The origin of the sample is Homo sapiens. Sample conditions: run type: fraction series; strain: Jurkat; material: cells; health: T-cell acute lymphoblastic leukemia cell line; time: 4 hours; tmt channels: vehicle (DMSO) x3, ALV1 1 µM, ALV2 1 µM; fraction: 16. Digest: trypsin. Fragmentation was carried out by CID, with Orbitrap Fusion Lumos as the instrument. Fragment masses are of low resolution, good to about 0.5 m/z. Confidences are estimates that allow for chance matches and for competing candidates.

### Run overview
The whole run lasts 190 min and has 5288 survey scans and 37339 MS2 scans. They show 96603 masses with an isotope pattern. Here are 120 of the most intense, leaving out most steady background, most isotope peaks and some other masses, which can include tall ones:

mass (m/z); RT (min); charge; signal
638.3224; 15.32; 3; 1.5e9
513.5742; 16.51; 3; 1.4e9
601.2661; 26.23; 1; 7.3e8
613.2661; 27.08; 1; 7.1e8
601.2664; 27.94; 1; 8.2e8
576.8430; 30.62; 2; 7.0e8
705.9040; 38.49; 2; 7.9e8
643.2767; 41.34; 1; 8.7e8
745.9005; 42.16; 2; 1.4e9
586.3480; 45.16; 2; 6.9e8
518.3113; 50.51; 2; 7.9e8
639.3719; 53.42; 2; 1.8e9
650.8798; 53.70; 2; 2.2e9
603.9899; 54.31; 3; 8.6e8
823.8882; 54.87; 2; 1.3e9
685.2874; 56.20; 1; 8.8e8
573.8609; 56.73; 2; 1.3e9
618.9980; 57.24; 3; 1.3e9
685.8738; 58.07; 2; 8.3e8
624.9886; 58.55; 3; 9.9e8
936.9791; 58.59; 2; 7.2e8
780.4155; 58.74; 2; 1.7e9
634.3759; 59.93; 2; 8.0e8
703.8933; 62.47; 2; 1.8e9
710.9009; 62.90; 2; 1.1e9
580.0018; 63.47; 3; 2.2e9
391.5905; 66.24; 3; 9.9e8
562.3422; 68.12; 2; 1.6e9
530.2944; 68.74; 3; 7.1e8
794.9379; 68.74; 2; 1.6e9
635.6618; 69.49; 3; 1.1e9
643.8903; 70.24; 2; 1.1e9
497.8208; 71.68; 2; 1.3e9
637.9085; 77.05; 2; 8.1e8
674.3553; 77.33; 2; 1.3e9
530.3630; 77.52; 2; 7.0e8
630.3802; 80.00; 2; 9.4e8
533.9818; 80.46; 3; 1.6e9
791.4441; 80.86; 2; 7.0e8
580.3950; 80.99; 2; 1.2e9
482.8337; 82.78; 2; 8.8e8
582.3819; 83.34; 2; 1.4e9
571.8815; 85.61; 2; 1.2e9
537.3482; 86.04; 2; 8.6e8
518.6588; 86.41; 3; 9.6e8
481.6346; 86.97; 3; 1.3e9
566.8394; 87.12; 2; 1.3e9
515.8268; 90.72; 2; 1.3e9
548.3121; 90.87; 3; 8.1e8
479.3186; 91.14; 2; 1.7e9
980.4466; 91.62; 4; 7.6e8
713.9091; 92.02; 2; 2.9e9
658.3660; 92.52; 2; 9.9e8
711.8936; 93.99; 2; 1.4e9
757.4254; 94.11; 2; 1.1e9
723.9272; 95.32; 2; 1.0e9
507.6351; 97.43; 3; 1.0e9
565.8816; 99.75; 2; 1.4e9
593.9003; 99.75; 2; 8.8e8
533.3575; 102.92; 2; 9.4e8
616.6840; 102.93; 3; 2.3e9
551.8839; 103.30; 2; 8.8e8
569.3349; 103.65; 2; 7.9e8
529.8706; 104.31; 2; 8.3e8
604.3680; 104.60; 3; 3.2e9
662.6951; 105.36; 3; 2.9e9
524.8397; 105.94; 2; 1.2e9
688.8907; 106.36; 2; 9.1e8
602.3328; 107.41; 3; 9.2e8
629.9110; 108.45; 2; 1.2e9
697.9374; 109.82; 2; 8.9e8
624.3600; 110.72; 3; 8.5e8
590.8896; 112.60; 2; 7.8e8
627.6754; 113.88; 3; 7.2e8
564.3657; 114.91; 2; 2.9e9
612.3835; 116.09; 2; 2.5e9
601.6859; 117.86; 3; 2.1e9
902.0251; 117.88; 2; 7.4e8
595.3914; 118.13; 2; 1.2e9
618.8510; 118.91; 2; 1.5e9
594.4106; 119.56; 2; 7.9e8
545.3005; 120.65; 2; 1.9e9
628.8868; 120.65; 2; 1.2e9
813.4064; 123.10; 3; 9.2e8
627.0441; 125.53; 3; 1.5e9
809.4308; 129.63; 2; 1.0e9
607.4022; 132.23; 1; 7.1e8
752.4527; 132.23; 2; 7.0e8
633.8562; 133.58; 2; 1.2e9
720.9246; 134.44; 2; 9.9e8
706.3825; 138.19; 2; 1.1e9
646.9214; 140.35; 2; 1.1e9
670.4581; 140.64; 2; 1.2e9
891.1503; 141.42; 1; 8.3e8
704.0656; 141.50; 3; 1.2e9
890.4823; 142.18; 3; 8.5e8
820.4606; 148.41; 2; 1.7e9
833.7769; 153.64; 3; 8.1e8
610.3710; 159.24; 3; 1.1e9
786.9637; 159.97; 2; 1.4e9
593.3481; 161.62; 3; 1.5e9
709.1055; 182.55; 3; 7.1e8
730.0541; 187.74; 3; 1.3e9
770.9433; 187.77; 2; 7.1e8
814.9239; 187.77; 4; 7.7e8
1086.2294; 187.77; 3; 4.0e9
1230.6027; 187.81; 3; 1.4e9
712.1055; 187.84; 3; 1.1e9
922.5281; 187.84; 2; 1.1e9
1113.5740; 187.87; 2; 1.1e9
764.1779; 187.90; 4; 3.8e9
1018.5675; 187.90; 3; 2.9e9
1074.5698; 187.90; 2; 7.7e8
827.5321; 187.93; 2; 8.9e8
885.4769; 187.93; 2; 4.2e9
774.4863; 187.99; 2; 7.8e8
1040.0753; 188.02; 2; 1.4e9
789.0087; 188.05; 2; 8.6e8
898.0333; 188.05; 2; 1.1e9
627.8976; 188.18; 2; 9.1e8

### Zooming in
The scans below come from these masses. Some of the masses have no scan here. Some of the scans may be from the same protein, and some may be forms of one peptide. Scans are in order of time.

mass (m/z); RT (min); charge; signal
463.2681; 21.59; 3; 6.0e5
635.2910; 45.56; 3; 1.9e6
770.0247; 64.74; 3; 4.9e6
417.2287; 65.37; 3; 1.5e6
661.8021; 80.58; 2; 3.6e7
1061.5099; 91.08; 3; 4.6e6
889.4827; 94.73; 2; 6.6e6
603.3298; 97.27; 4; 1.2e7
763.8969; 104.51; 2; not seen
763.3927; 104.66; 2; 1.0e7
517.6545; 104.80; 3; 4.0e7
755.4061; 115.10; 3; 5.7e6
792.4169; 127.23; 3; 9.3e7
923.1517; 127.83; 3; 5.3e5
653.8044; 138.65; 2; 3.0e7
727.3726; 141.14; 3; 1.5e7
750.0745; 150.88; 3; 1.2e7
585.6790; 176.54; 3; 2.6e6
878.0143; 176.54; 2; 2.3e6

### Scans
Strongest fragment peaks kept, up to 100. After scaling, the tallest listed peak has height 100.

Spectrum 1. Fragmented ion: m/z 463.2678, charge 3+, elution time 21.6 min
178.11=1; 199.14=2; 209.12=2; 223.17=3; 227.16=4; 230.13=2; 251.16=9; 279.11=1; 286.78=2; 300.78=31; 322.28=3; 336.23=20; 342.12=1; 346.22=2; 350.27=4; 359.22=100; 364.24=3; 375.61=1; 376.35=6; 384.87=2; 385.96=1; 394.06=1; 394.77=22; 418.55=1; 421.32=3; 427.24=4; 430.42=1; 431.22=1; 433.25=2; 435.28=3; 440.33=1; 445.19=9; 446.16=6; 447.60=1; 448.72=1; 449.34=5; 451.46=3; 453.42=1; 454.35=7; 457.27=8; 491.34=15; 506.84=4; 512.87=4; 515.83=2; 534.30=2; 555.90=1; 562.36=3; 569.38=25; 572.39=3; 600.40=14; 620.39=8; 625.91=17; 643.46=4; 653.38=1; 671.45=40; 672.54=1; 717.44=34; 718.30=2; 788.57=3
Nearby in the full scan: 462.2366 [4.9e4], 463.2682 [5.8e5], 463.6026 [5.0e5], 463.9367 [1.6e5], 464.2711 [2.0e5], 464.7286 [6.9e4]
Fragment ions: a2 (223.17), b2 (251.16), b5^2 (300.78), a3 or b6^2 (336.23), b3-H2O (346.22), y4^2 (359.22), b3 (364.24), y1 (376.35), b7^2 (384.87), y5^2 (394.77), b8^2 (449.34), precursor-H2O^3 (457.27), y2 (491.34), b9^2 (506.84), y7^2 (512.87), y8^2 (569.38), b5 (600.40), y3 (620.39), y9^2 (625.91), b6 (671.45), b6 M+1 (672.54), y4 (717.44), y4 M+1 (718.30), y5 (788.57)
Rank 1: HLLVHAPEDK[TMT6plex]
Assignment confidence: 99%

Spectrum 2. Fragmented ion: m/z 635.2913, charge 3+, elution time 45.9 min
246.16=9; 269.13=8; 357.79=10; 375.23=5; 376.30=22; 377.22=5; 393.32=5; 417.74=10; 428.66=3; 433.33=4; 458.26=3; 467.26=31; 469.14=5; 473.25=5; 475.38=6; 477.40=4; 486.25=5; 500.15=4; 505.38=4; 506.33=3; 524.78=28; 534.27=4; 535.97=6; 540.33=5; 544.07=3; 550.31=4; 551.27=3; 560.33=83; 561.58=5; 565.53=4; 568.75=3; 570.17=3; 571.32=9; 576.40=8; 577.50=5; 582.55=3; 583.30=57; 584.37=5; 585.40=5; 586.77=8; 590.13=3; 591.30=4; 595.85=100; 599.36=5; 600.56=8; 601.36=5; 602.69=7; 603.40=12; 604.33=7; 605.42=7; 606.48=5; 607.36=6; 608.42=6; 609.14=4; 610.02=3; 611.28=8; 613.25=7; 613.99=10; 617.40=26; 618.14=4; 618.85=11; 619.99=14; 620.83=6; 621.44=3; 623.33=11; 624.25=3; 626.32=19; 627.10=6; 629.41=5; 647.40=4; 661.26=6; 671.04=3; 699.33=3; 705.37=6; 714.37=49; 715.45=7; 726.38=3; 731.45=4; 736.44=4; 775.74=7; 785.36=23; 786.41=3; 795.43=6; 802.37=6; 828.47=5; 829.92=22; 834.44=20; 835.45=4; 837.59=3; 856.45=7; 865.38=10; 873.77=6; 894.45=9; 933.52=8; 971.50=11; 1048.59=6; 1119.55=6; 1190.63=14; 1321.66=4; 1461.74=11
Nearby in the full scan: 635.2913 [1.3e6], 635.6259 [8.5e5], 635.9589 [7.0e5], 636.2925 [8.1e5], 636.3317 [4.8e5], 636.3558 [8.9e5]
Fragment ions: y5^2 (357.79), y6^2 (393.32), b6^2 (467.26), y7^2 (486.25), b7^2 (560.33), y4 (583.30), y4 M+1 (584.37), b8^2 (595.85), b3-NH3 (617.40), y5 (714.37), y5 M+1 (715.45), b4 (731.45), y6 (785.36), y6 M+1 (786.41), b5-H2O (828.47), b12^2 (865.38), b6 (933.52), y7 (971.50), b7 (1119.55), b8 (1190.63), b9 (1321.66)
Rank 1: [TMT6plex]-MC[Carbamidomethyl]LPDSWAMNMYR
Assignment confidence: 95%

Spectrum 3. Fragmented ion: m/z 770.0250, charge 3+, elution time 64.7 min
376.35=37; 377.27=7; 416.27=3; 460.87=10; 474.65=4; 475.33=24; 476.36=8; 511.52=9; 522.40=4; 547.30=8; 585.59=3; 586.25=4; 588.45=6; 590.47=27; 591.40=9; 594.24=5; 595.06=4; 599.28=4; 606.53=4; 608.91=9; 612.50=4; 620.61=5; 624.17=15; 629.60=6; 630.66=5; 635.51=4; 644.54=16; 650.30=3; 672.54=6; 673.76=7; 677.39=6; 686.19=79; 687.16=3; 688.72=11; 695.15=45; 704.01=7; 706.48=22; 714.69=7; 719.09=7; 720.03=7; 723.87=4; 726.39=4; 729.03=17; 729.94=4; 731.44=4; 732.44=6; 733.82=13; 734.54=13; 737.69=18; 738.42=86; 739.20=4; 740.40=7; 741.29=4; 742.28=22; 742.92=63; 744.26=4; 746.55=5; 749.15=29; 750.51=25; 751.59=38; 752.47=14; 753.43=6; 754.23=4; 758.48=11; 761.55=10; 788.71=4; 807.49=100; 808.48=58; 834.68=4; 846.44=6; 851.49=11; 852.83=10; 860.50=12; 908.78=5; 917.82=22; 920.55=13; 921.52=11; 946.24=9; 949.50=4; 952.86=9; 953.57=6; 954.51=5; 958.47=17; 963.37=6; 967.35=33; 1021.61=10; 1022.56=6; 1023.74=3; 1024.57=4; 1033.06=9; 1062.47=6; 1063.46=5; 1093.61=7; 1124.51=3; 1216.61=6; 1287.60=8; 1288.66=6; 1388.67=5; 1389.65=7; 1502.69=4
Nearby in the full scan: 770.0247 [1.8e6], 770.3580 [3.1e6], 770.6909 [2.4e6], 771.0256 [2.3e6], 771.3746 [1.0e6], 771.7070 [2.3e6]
Fragment ions: y1 (376.35), y6^2 (460.87), y2 (475.33), y2 M+1 (476.36), y7^2 (511.52), y3 (590.47), y3 M+1 (591.40), b10^2 (608.91), y10^2 (624.17), b11^2 (644.54), y16^3 (688.72), b12^2 (695.15), y11^2 (704.01), b13-H2O^2 (742.28), y4 (750.51), b13^2 (751.59), y5 (807.49), y5 M+1 (808.48), y13^2 (852.83), b16^2 (917.82), y6 (920.55), y15^2 (952.86), b17^2 (967.35), y7 (1021.61), y7 M+1 (1022.56), b8 (1062.47), b10 (1216.61), b11 (1287.60), b11 M+1 (1288.66), b12 (1388.67)
Rank 1: LMC[Carbamidomethyl]SLC[Carbamidomethyl]HC[Carbamidomethyl]PGATIGC[Carbamidomethyl]DVK[TMT6plex]
Assignment confidence: 99%

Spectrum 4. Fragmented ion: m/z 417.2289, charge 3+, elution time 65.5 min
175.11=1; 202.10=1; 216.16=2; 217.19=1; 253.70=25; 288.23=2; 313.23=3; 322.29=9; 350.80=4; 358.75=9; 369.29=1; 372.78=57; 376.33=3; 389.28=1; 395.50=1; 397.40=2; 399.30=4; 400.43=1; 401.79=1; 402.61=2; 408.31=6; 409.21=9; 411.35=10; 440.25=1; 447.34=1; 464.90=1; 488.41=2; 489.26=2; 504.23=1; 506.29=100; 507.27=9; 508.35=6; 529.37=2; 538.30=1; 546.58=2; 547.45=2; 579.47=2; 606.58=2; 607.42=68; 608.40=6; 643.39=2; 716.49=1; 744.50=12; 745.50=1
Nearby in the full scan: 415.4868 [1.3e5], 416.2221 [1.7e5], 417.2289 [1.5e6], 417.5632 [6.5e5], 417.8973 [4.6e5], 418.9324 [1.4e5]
Fragment ions: y4^2 (253.70), y5-H2O^2 (313.23), y2 (322.29), b4^2 (372.78), y3 (409.21), precursor-H2O^3 (411.35), y4-H2O (488.41), y4 (506.29), y4 M+1 (507.27), b2 (508.35), a3 (579.47), b3 (607.42), b3 M+1 (608.40), y5 (643.39), b4 (744.50), b4 M+1 (745.50)
Rank 1: [TMT6plex]-MFVHPSFR
Assignment confidence: 99%

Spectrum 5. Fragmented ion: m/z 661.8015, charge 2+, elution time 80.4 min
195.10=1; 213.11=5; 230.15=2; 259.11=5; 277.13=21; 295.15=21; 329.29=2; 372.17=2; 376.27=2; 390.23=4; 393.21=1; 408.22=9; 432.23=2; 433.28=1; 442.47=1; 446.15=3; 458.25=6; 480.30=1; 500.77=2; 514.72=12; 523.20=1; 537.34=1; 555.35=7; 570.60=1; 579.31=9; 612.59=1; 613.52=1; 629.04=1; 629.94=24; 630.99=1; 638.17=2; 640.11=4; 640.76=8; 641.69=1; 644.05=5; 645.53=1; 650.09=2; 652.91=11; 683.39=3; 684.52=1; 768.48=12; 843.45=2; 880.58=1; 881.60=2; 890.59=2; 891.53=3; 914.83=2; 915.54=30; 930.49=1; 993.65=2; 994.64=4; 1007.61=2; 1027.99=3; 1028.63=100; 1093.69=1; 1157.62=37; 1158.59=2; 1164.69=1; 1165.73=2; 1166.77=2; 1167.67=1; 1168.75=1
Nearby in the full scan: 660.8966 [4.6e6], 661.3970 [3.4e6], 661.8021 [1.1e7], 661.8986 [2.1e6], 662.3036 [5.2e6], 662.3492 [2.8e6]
Fragment ions: y2-H2O (277.13), y2 (295.15), y3-H2O (390.23), y3 (408.22), y4 (555.35), precursor-H2O^2 (652.91), y5 (683.39), y5 M+1 (684.52), b4 (768.48), b5 (915.54), b6 (1028.63), b7 (1157.62), b7 M+1 (1158.59)
Rank 1: [TMT6plex]-YSC[Carbamidomethyl]QFIEM[Oxidation]
Assignment confidence: 99%

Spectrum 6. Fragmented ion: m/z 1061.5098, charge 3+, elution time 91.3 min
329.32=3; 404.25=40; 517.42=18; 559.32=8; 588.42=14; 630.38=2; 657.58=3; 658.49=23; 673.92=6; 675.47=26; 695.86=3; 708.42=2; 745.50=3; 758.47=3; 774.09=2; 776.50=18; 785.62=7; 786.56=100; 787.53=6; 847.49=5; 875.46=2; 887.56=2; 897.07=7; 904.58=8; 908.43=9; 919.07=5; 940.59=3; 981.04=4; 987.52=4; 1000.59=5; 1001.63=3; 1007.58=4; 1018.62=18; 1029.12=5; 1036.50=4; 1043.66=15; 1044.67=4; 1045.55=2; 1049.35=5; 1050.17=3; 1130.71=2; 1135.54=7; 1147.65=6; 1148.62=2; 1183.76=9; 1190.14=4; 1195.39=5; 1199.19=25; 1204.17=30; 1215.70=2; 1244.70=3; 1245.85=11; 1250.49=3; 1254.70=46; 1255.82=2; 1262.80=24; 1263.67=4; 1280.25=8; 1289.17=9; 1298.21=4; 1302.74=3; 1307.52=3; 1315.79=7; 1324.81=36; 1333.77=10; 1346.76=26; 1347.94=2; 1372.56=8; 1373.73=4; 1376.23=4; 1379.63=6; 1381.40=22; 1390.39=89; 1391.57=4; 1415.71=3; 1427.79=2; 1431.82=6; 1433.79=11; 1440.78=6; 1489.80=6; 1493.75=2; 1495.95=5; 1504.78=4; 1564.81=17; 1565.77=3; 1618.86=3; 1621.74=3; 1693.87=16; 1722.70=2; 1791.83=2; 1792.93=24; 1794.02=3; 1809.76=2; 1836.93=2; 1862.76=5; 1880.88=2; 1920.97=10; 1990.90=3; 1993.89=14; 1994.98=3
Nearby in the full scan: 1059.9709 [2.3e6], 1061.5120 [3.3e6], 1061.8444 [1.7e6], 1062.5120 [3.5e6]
Fragment ions: b1 (329.32), y3 (404.25), y4 (517.42), b3 (559.32), y5 (588.42), b4 (658.49), y6 (675.47), y12^2 (695.86), y13^2 (745.50), y7 (776.50), b5 (786.56), b5 M+1 (787.53), b13^2 (847.49), y15^2 (875.46), y8-NH3 (887.56), b14^2 (897.07), y8 (904.58), y16^2 (919.07), b7 (940.59), y9 (1018.62), y10-NH3 (1130.71), y10 (1147.65), y10 M+1 (1148.62), b9 (1183.76), y21-H2O^2 (1190.14), y21^2 (1199.19), b19^2 (1204.17), y11-H2O (1244.70), b20-H2O^2 (1245.85), b20^2 (1254.70), y11 (1262.80), y11 M+1 (1263.67), b21-H2O^2 (1289.17), b21^2 (1298.21), b22-H2O^2 (1324.81), b22^2 (1333.77), b10 (1346.76), b10 M+1 (1347.94), b23-H2O^2 (1381.40), b23^2 (1390.39), b11-H2O (1415.71), b24-H2O^2 (1431.82), b11 (1433.79), b24^2 (1440.78), y13 (1489.80), b25^2 (1504.78), b12 (1564.81), b12 M+1 (1565.77), y14 (1618.86), b13 (1693.87), b14 (1792.93), b14 M+1 (1794.02), y16 (1836.93), b15 (1920.97)
Rank 1: [TMT6plex]-VTEVQPGDQYSMEVQDENQTSAITQR
Assignment confidence: 99%

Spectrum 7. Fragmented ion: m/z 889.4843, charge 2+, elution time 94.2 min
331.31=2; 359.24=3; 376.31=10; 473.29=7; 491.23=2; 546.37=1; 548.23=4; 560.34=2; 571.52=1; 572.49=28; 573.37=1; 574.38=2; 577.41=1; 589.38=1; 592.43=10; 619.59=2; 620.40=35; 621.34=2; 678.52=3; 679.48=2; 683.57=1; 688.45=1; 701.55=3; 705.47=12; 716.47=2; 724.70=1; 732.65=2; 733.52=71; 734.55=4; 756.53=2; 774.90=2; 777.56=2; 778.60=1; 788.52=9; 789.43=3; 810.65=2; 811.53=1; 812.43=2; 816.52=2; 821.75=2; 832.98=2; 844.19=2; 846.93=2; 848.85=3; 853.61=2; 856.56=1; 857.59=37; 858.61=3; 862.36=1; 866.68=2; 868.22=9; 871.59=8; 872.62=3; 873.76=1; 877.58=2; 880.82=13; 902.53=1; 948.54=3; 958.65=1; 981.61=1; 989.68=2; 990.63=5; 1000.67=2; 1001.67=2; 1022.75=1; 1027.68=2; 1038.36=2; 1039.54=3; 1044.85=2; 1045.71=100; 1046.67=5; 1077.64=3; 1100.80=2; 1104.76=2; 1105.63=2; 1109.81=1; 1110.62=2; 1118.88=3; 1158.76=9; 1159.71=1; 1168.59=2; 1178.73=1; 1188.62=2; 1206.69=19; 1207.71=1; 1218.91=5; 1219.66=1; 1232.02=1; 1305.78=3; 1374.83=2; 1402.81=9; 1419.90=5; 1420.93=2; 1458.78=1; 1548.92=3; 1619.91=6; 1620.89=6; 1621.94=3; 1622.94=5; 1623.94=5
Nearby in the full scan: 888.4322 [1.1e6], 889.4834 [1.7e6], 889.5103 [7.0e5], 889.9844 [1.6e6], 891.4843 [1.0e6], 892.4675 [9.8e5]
Fragment ions: b1 (359.24), y1 (376.31), b2 (473.29), y3 (572.49), y3 M+1 (573.37), a3 (592.43), b3 (620.40), b3 M+1 (621.34), y4 (701.55), a4 (705.47), b4 (733.52), b4 M+1 (734.55), y5 (788.52), y5 M+1 (789.43), precursor-H2O^2 (880.82), y6 (948.54), b6 (990.63), y7-H2O (1027.68), y7 (1045.71), y7 M+1 (1046.67), b7 (1077.64), y8 (1158.76), y8 M+1 (1159.71), b8 (1206.69), b8 M+1 (1207.71), y9 (1305.78), b10 (1402.81), y10 (1419.90), y10 M+1 (1420.93)
Rank 1: [TMT6plex]-ENFIPC[Carbamidomethyl]SEPVK[TMT6plex]
Assignment confidence: 99%

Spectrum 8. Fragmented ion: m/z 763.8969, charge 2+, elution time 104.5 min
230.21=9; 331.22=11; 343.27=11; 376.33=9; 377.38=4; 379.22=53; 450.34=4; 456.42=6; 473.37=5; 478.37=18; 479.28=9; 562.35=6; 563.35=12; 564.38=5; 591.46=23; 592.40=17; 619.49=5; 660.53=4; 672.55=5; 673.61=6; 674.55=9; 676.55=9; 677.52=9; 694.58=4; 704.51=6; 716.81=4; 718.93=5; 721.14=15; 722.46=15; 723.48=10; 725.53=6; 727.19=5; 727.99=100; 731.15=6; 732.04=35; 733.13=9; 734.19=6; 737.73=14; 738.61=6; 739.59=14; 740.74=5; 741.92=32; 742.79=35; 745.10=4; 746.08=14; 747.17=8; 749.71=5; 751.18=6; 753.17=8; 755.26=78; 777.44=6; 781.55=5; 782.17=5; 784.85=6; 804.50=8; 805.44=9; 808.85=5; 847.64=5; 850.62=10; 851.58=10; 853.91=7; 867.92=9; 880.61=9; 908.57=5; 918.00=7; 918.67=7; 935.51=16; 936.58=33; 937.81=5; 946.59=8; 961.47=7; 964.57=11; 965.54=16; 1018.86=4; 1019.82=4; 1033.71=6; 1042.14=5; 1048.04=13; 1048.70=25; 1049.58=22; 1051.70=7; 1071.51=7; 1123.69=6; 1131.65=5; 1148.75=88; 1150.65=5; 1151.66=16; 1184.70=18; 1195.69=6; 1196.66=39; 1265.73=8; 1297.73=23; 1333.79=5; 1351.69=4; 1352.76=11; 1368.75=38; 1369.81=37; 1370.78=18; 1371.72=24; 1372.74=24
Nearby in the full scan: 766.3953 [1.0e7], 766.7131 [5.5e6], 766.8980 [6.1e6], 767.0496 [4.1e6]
Fragment ions: b1 (331.22), y3 (376.33), a2 (450.34), b2 (478.37), y4 (562.35), a3 (563.35), b3 (591.46), y5 (676.55), a4 (694.58), b4-H2O (704.51), b4 (722.46), precursor-NH3^2 (755.26), y6 (804.50), b5 (850.62), y7 (935.51), b6-H2O (946.59), b6 (964.57), y8 (1048.70), b7 (1150.65), y9 (1195.69), b9-H2O (1333.79), b9 (1351.69)
Rank 1: [TMT6plex]-TFIMQNWNSR isolated at M+1
Assignment confidence: 98%

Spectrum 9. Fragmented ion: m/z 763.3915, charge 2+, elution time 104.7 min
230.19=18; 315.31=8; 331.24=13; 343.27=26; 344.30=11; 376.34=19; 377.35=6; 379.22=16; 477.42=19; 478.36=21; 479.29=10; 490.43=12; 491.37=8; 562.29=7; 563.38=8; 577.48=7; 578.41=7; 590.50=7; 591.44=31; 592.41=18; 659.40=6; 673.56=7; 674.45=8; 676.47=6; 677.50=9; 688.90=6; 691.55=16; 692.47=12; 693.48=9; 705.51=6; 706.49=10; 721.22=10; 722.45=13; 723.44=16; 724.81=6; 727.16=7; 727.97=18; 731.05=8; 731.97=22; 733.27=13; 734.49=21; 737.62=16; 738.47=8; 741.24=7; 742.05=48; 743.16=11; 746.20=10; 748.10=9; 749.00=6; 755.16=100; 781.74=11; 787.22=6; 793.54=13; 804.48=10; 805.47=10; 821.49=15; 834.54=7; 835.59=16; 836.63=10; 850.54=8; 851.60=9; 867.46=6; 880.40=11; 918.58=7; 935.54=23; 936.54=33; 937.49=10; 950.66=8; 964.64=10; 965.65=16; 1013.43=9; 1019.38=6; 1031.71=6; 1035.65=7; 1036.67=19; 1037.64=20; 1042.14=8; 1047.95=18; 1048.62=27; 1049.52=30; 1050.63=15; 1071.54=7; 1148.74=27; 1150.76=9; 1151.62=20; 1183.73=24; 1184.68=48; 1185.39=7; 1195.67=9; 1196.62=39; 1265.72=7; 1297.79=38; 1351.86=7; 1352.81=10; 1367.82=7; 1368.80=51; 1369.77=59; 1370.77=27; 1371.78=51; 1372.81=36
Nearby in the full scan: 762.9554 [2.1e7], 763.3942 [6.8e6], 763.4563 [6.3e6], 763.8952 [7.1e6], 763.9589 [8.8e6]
Fragment ions: b1 (331.24), y3 (376.34), y3 M+1 (377.35), b2 (478.36), y4 (562.29), a3 (563.38), b3 (591.44), y5-NH3 (659.40), y5 (676.47), b4-NH3 (705.51), b4 (722.45), y6 (804.48), b5 (850.54), y7-NH3 (918.58), y7 (935.54), b6 (964.64), y8-NH3 (1031.71), y8 (1048.62), b7 (1150.76), y9 (1195.67), b9 (1351.86)
Rank 1: [TMT6plex]-TFIMQNWNSR
Assignment confidence: 99%

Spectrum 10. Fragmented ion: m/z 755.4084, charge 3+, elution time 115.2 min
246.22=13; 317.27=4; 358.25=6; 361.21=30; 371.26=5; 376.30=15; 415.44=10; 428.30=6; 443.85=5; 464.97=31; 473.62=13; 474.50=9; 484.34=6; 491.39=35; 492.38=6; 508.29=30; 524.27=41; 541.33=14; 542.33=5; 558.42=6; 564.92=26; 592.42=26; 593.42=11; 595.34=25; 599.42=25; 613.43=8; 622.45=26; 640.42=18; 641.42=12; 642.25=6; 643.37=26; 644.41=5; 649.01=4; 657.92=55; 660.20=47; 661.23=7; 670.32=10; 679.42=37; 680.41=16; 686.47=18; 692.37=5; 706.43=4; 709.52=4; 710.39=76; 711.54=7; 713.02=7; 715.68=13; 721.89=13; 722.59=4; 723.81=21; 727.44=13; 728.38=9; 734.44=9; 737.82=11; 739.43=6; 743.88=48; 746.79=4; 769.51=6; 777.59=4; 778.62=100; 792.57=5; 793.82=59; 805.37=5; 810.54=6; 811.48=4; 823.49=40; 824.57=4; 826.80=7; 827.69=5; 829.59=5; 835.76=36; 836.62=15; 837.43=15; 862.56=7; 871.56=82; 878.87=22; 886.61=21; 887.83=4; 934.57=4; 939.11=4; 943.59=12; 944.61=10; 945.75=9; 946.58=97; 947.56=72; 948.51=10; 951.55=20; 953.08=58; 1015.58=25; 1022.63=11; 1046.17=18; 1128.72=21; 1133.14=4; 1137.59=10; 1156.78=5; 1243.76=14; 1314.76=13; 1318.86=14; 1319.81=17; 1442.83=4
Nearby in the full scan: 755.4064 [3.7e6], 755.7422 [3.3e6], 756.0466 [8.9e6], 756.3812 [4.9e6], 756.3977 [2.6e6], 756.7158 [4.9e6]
Fragment ions: y2^2 (246.22), b1 (317.27), y1-H2O (358.25), y1 (376.30), y2 (491.39), y2 M+1 (492.38), y3 (592.42), y3 M+1 (593.42), b4 (599.42), y10^2 (660.20), y4 (679.42), y4 M+1 (680.41), b11-H2O^2 (706.43), y11^2 (709.52), b11^2 (715.68), b12^2 (743.88), y5 (778.62), b13^2 (793.82), b7 (946.58), b7 M+1 (947.56), b9 (1156.78), y10 (1318.86)
Rank 1: [TMT6plex]-SPGQM[Oxidation]TVPLC[Carbamidomethyl]IGVSTDK[TMT6plex]
Assignment confidence: 99%

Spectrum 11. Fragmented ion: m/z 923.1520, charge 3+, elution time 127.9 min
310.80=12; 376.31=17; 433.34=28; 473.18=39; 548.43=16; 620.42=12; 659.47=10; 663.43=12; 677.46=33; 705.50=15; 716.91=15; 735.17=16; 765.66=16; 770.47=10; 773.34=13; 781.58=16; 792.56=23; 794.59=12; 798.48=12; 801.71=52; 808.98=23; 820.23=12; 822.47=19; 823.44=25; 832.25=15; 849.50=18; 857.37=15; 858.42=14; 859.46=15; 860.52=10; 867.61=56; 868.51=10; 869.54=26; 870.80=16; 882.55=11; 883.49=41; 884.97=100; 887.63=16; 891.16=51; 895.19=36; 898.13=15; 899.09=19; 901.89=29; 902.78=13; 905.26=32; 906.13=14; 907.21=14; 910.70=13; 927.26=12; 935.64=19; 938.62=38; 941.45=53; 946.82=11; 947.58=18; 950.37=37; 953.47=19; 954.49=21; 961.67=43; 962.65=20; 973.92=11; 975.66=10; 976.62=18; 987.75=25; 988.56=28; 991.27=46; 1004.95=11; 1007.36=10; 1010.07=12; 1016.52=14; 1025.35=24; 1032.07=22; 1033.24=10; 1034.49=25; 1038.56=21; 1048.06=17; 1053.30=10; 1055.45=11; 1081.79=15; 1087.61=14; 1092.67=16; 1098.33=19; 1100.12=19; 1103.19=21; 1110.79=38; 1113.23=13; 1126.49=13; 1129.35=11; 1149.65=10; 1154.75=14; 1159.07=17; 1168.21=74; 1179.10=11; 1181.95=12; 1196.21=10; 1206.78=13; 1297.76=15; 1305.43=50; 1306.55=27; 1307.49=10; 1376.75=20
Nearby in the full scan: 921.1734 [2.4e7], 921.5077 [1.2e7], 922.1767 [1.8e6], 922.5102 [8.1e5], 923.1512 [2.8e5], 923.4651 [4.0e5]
Fragment ions: y1 (376.31), y2 (433.34), y3 (548.43), y4 (663.43), b4 (705.50), b8^2 (716.91), b9^2 (781.58), b5 or y5 (792.56), b11^2 (867.61), y6 (905.26), y6 M+1 (906.13), y13^2 or b13^2 (988.56), y7-H2O (1016.52), y14^2 (1032.07), y7 (1034.49), b14^2 (1053.30), y15^2 (1081.79), b15^2 (1110.79), y8 (1149.65), b16^2 (1168.21)
Rank 1: [TMT6plex]-TQFVSPWK[TMT6plex]EGDELEDN[Deamidated]GK[TMT6plex]
Assignment confidence: 98%

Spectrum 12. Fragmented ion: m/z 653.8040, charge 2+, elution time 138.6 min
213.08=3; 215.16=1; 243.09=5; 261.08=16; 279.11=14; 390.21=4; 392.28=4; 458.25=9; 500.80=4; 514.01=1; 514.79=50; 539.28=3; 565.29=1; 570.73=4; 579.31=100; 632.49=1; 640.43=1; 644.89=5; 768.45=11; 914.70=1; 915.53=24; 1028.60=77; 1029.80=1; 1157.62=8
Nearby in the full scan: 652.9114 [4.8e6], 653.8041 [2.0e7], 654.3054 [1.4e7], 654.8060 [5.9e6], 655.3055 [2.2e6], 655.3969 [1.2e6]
Against scan 5, the neutral mass is about 16.00 Da lighter. Recurring here: that scan's b4, b5, b6 and b7. Moved by the same mass: scan 5's y2 to 279.11, y3 to 392.28, y4 to 539.28.
Fragment ions: y2-H2O (261.08), y2 (279.11), y3 (392.28), y4 (539.28), b3 (640.43), precursor-H2O^2 (644.89), b4 (768.45), b5 (915.53), b6 (1028.60), b7 (1157.62)
Rank 1: [TMT6plex]-YSC[Carbamidomethyl]QFIEM
Assignment confidence: 99%

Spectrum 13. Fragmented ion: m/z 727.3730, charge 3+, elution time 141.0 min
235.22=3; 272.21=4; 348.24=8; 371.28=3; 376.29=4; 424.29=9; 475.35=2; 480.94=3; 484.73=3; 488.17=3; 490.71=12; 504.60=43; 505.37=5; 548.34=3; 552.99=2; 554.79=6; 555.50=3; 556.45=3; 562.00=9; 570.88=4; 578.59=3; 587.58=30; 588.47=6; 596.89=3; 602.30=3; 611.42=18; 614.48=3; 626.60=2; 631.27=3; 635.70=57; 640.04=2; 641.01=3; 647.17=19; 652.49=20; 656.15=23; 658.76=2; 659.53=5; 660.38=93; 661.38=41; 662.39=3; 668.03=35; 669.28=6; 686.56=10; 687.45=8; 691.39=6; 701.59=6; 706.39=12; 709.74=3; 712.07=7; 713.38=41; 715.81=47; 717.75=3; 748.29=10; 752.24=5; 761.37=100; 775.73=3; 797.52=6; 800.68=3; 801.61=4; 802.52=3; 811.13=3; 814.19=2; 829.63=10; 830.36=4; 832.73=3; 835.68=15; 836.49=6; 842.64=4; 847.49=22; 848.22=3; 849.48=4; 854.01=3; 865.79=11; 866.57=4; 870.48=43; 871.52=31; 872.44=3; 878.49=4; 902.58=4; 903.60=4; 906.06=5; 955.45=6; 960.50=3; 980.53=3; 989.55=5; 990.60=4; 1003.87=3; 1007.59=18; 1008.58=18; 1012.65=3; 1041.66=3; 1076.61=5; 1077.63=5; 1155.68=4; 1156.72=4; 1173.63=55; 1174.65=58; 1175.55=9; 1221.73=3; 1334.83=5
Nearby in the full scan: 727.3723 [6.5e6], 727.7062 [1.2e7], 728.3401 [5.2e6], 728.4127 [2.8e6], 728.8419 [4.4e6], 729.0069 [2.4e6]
Fragment ions: y2 (272.21), y3 (371.28), b6^2 (504.60), y5 (555.50), y11^2 (587.58), b9^2 (640.04), y12-H2O^2 or y12-NH3^2 (647.17), y12^2 (656.15), b3 (660.38), b3 M+1 (661.38), y6 (686.56), b11^2 (748.29), y14^2 (761.37), y7 (801.61), y7 M+1 (802.52), b5 (870.48), b6 (1007.59), y10 (1076.61), y11 (1173.63)
Rank 1: [TMT6plex]-EWDPLHPSSTDMALVPR
Assignment confidence: 99%

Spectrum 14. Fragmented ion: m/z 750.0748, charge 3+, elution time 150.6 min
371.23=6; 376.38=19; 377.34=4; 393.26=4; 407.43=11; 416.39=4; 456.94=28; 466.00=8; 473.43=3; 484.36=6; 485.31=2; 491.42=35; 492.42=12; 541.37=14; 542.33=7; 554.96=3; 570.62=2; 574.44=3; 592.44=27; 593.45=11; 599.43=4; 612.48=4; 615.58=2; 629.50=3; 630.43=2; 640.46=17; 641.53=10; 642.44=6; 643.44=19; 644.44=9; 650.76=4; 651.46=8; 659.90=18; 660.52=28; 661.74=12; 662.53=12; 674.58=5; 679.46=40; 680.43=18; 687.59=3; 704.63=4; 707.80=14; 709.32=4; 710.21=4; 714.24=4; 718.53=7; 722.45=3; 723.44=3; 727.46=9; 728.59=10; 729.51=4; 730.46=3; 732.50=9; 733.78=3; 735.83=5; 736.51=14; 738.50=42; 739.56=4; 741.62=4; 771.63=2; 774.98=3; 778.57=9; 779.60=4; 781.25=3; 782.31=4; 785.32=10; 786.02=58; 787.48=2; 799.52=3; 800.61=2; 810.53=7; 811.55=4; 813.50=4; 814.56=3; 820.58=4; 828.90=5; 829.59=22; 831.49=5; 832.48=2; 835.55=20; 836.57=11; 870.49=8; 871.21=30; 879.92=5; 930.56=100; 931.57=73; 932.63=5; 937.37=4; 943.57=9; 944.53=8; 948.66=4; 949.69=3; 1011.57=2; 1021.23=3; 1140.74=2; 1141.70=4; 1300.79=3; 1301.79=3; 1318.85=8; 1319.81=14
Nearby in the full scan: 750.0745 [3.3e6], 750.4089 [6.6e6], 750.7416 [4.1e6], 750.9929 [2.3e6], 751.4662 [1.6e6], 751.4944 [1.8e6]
Against scan 10, this peptide measures about 16.00 Da lighter. The peaks in common include scan 10's b4, y1, y2, y3, y4, y5, y10 and y10^2. Shifted by that mass, divided by the ion's charge: that scan's b7 to 930.56, b9 to 1140.74, b11^2 to 707.80.
Fragment ions: y1 (376.38), y1 M+1 (377.34), y2 (491.42), y2 M+1 (492.42), y8^2 (554.96), y3-H2O (574.44), y3 (592.44), y3 M+1 (593.45), b4 (599.43), y10^2 (659.90), y4 (679.46), y4 M+1 (680.43), b11^2 (707.80), y5 (778.57), y5 M+1 (779.60), b6-H2O (813.50), b6 (831.49), b6 M+1 (832.48), y6 (835.55), y6 M+1 (836.57), b15-H2O^2 (870.49), b7 (930.56), b7 M+1 (931.57), y7 (948.66), b9 (1140.74), y10 (1318.85)
Rank 1: [TMT6plex]-SPGQMTVPLC[Carbamidomethyl]IGVSTDK[TMT6plex]
Assignment confidence: 99%

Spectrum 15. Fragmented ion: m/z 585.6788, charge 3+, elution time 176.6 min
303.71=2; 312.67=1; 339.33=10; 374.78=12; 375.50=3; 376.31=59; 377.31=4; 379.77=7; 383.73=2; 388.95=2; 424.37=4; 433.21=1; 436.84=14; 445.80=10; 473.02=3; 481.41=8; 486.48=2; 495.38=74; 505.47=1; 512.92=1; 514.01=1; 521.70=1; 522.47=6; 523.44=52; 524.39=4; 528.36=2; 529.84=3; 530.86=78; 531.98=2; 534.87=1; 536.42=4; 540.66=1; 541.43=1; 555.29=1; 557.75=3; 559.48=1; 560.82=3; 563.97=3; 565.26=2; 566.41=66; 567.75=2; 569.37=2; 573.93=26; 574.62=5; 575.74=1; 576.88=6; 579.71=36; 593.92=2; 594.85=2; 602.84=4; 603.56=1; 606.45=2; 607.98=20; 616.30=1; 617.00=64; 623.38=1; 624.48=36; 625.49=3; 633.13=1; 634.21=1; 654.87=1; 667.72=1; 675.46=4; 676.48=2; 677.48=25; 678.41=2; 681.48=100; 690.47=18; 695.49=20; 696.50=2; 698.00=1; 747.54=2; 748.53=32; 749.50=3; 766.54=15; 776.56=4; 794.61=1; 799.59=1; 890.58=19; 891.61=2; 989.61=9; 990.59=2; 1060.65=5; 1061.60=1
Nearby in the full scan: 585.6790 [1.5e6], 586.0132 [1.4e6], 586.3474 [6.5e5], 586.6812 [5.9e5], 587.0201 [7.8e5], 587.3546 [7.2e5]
Fragment ions: y1 (376.31), y1 M+1 (377.31), y6-H2O^2 (424.37), b6-H2O^2 (436.84), b6^2 (445.80), y7-H2O^2 (481.41), b7^2 (495.38), y2 (523.44), y2 M+1 (524.39), b8^2 (530.86), b9^2 (566.41), precursor-H2O^3 (579.71), b10-H2O^2 (607.98), b10^2 (617.00), y3 (624.48), y3 M+1 (625.49), b4 (675.46), y4-H2O (677.48), y4-H2O M+1 (678.41), b11-H2O^2 (681.48), b11^2 (690.47), y4 (695.49), y4 M+1 (696.50), y5-H2O or a5 (748.53), y5 (766.54), b5 (776.56), b6 (890.58), b6 M+1 (891.61), b7 (989.61), b7 M+1 (990.59), b8 (1060.65), b8 M+1 (1061.60)
Rank 1: [TMT6plex]-IANFTNVAATFK[TMT6plex]
Assignment confidence: 99%

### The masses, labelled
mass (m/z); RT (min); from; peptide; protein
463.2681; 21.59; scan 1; HLLVHAPEDK[TMT6plex]; ACLY
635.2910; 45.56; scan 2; [TMT6plex]-MC[Carbamidomethyl]LPDSWAMNMYR; HJURP
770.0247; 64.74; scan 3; LMC[Carbamidomethyl]SLC[Carbamidomethyl]HC[Carbamidomethyl]PGATIGC[Carbamidomethyl]DVK[TMT6plex]; PHF6
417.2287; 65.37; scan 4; [TMT6plex]-MFVHPSFR; TANC2
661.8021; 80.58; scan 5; [TMT6plex]-YSC[Carbamidomethyl]QFIEM[Oxidation]; ACLY
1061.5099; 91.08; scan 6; [TMT6plex]-VTEVQPGDQYSMEVQDENQTSAITQR; TANC2
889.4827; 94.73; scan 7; [TMT6plex]-ENFIPC[Carbamidomethyl]SEPVK[TMT6plex]; HJURP
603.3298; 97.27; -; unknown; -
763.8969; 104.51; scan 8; [TMT6plex]-TFIMQNWNSR isolated at M+1; HJURP
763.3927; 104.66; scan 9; [TMT6plex]-TFIMQNWNSR; HJURP
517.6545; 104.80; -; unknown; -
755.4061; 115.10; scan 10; [TMT6plex]-SPGQM[Oxidation]TVPLC[Carbamidomethyl]IGVSTDK[TMT6plex]; HJURP
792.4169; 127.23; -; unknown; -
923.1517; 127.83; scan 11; [TMT6plex]-TQFVSPWK[TMT6plex]EGDELEDN[Deamidated]GK[TMT6plex]; AP3B1
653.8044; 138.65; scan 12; [TMT6plex]-YSC[Carbamidomethyl]QFIEM; ACLY
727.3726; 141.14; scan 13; [TMT6plex]-EWDPLHPSSTDMALVPR; HJURP
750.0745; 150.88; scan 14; [TMT6plex]-SPGQMTVPLC[Carbamidomethyl]IGVSTDK[TMT6plex]; HJURP
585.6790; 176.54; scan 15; [TMT6plex]-IANFTNVAATFK[TMT6plex]; ACLY
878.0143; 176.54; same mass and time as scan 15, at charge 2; [TMT6plex]-IANFTNVAATFK[TMT6plex]; ACLY

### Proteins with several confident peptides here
- Scans 1, 5, 12 and 15: 3 peptides of ATP-citrate synthase (ACLY, P53396). These scans cover residues 168-177, 344-355 and 885-892 of its 1101 residues.
- Scans 2, 7, 8, 9, 10, 13 and 14: 5 peptides of Holliday junction recognition protein (HJURP, Q8NCD3). These scans cover residues 214-230, 287-296, 322-332, 456-468 and 595-611 of its 748 residues.
- Scans 4 and 6: 2 peptides of Protein TANC2 (TANC2, Q9HCD6). These scans cover residues 102-127 and 761-768 of its 1990 residues.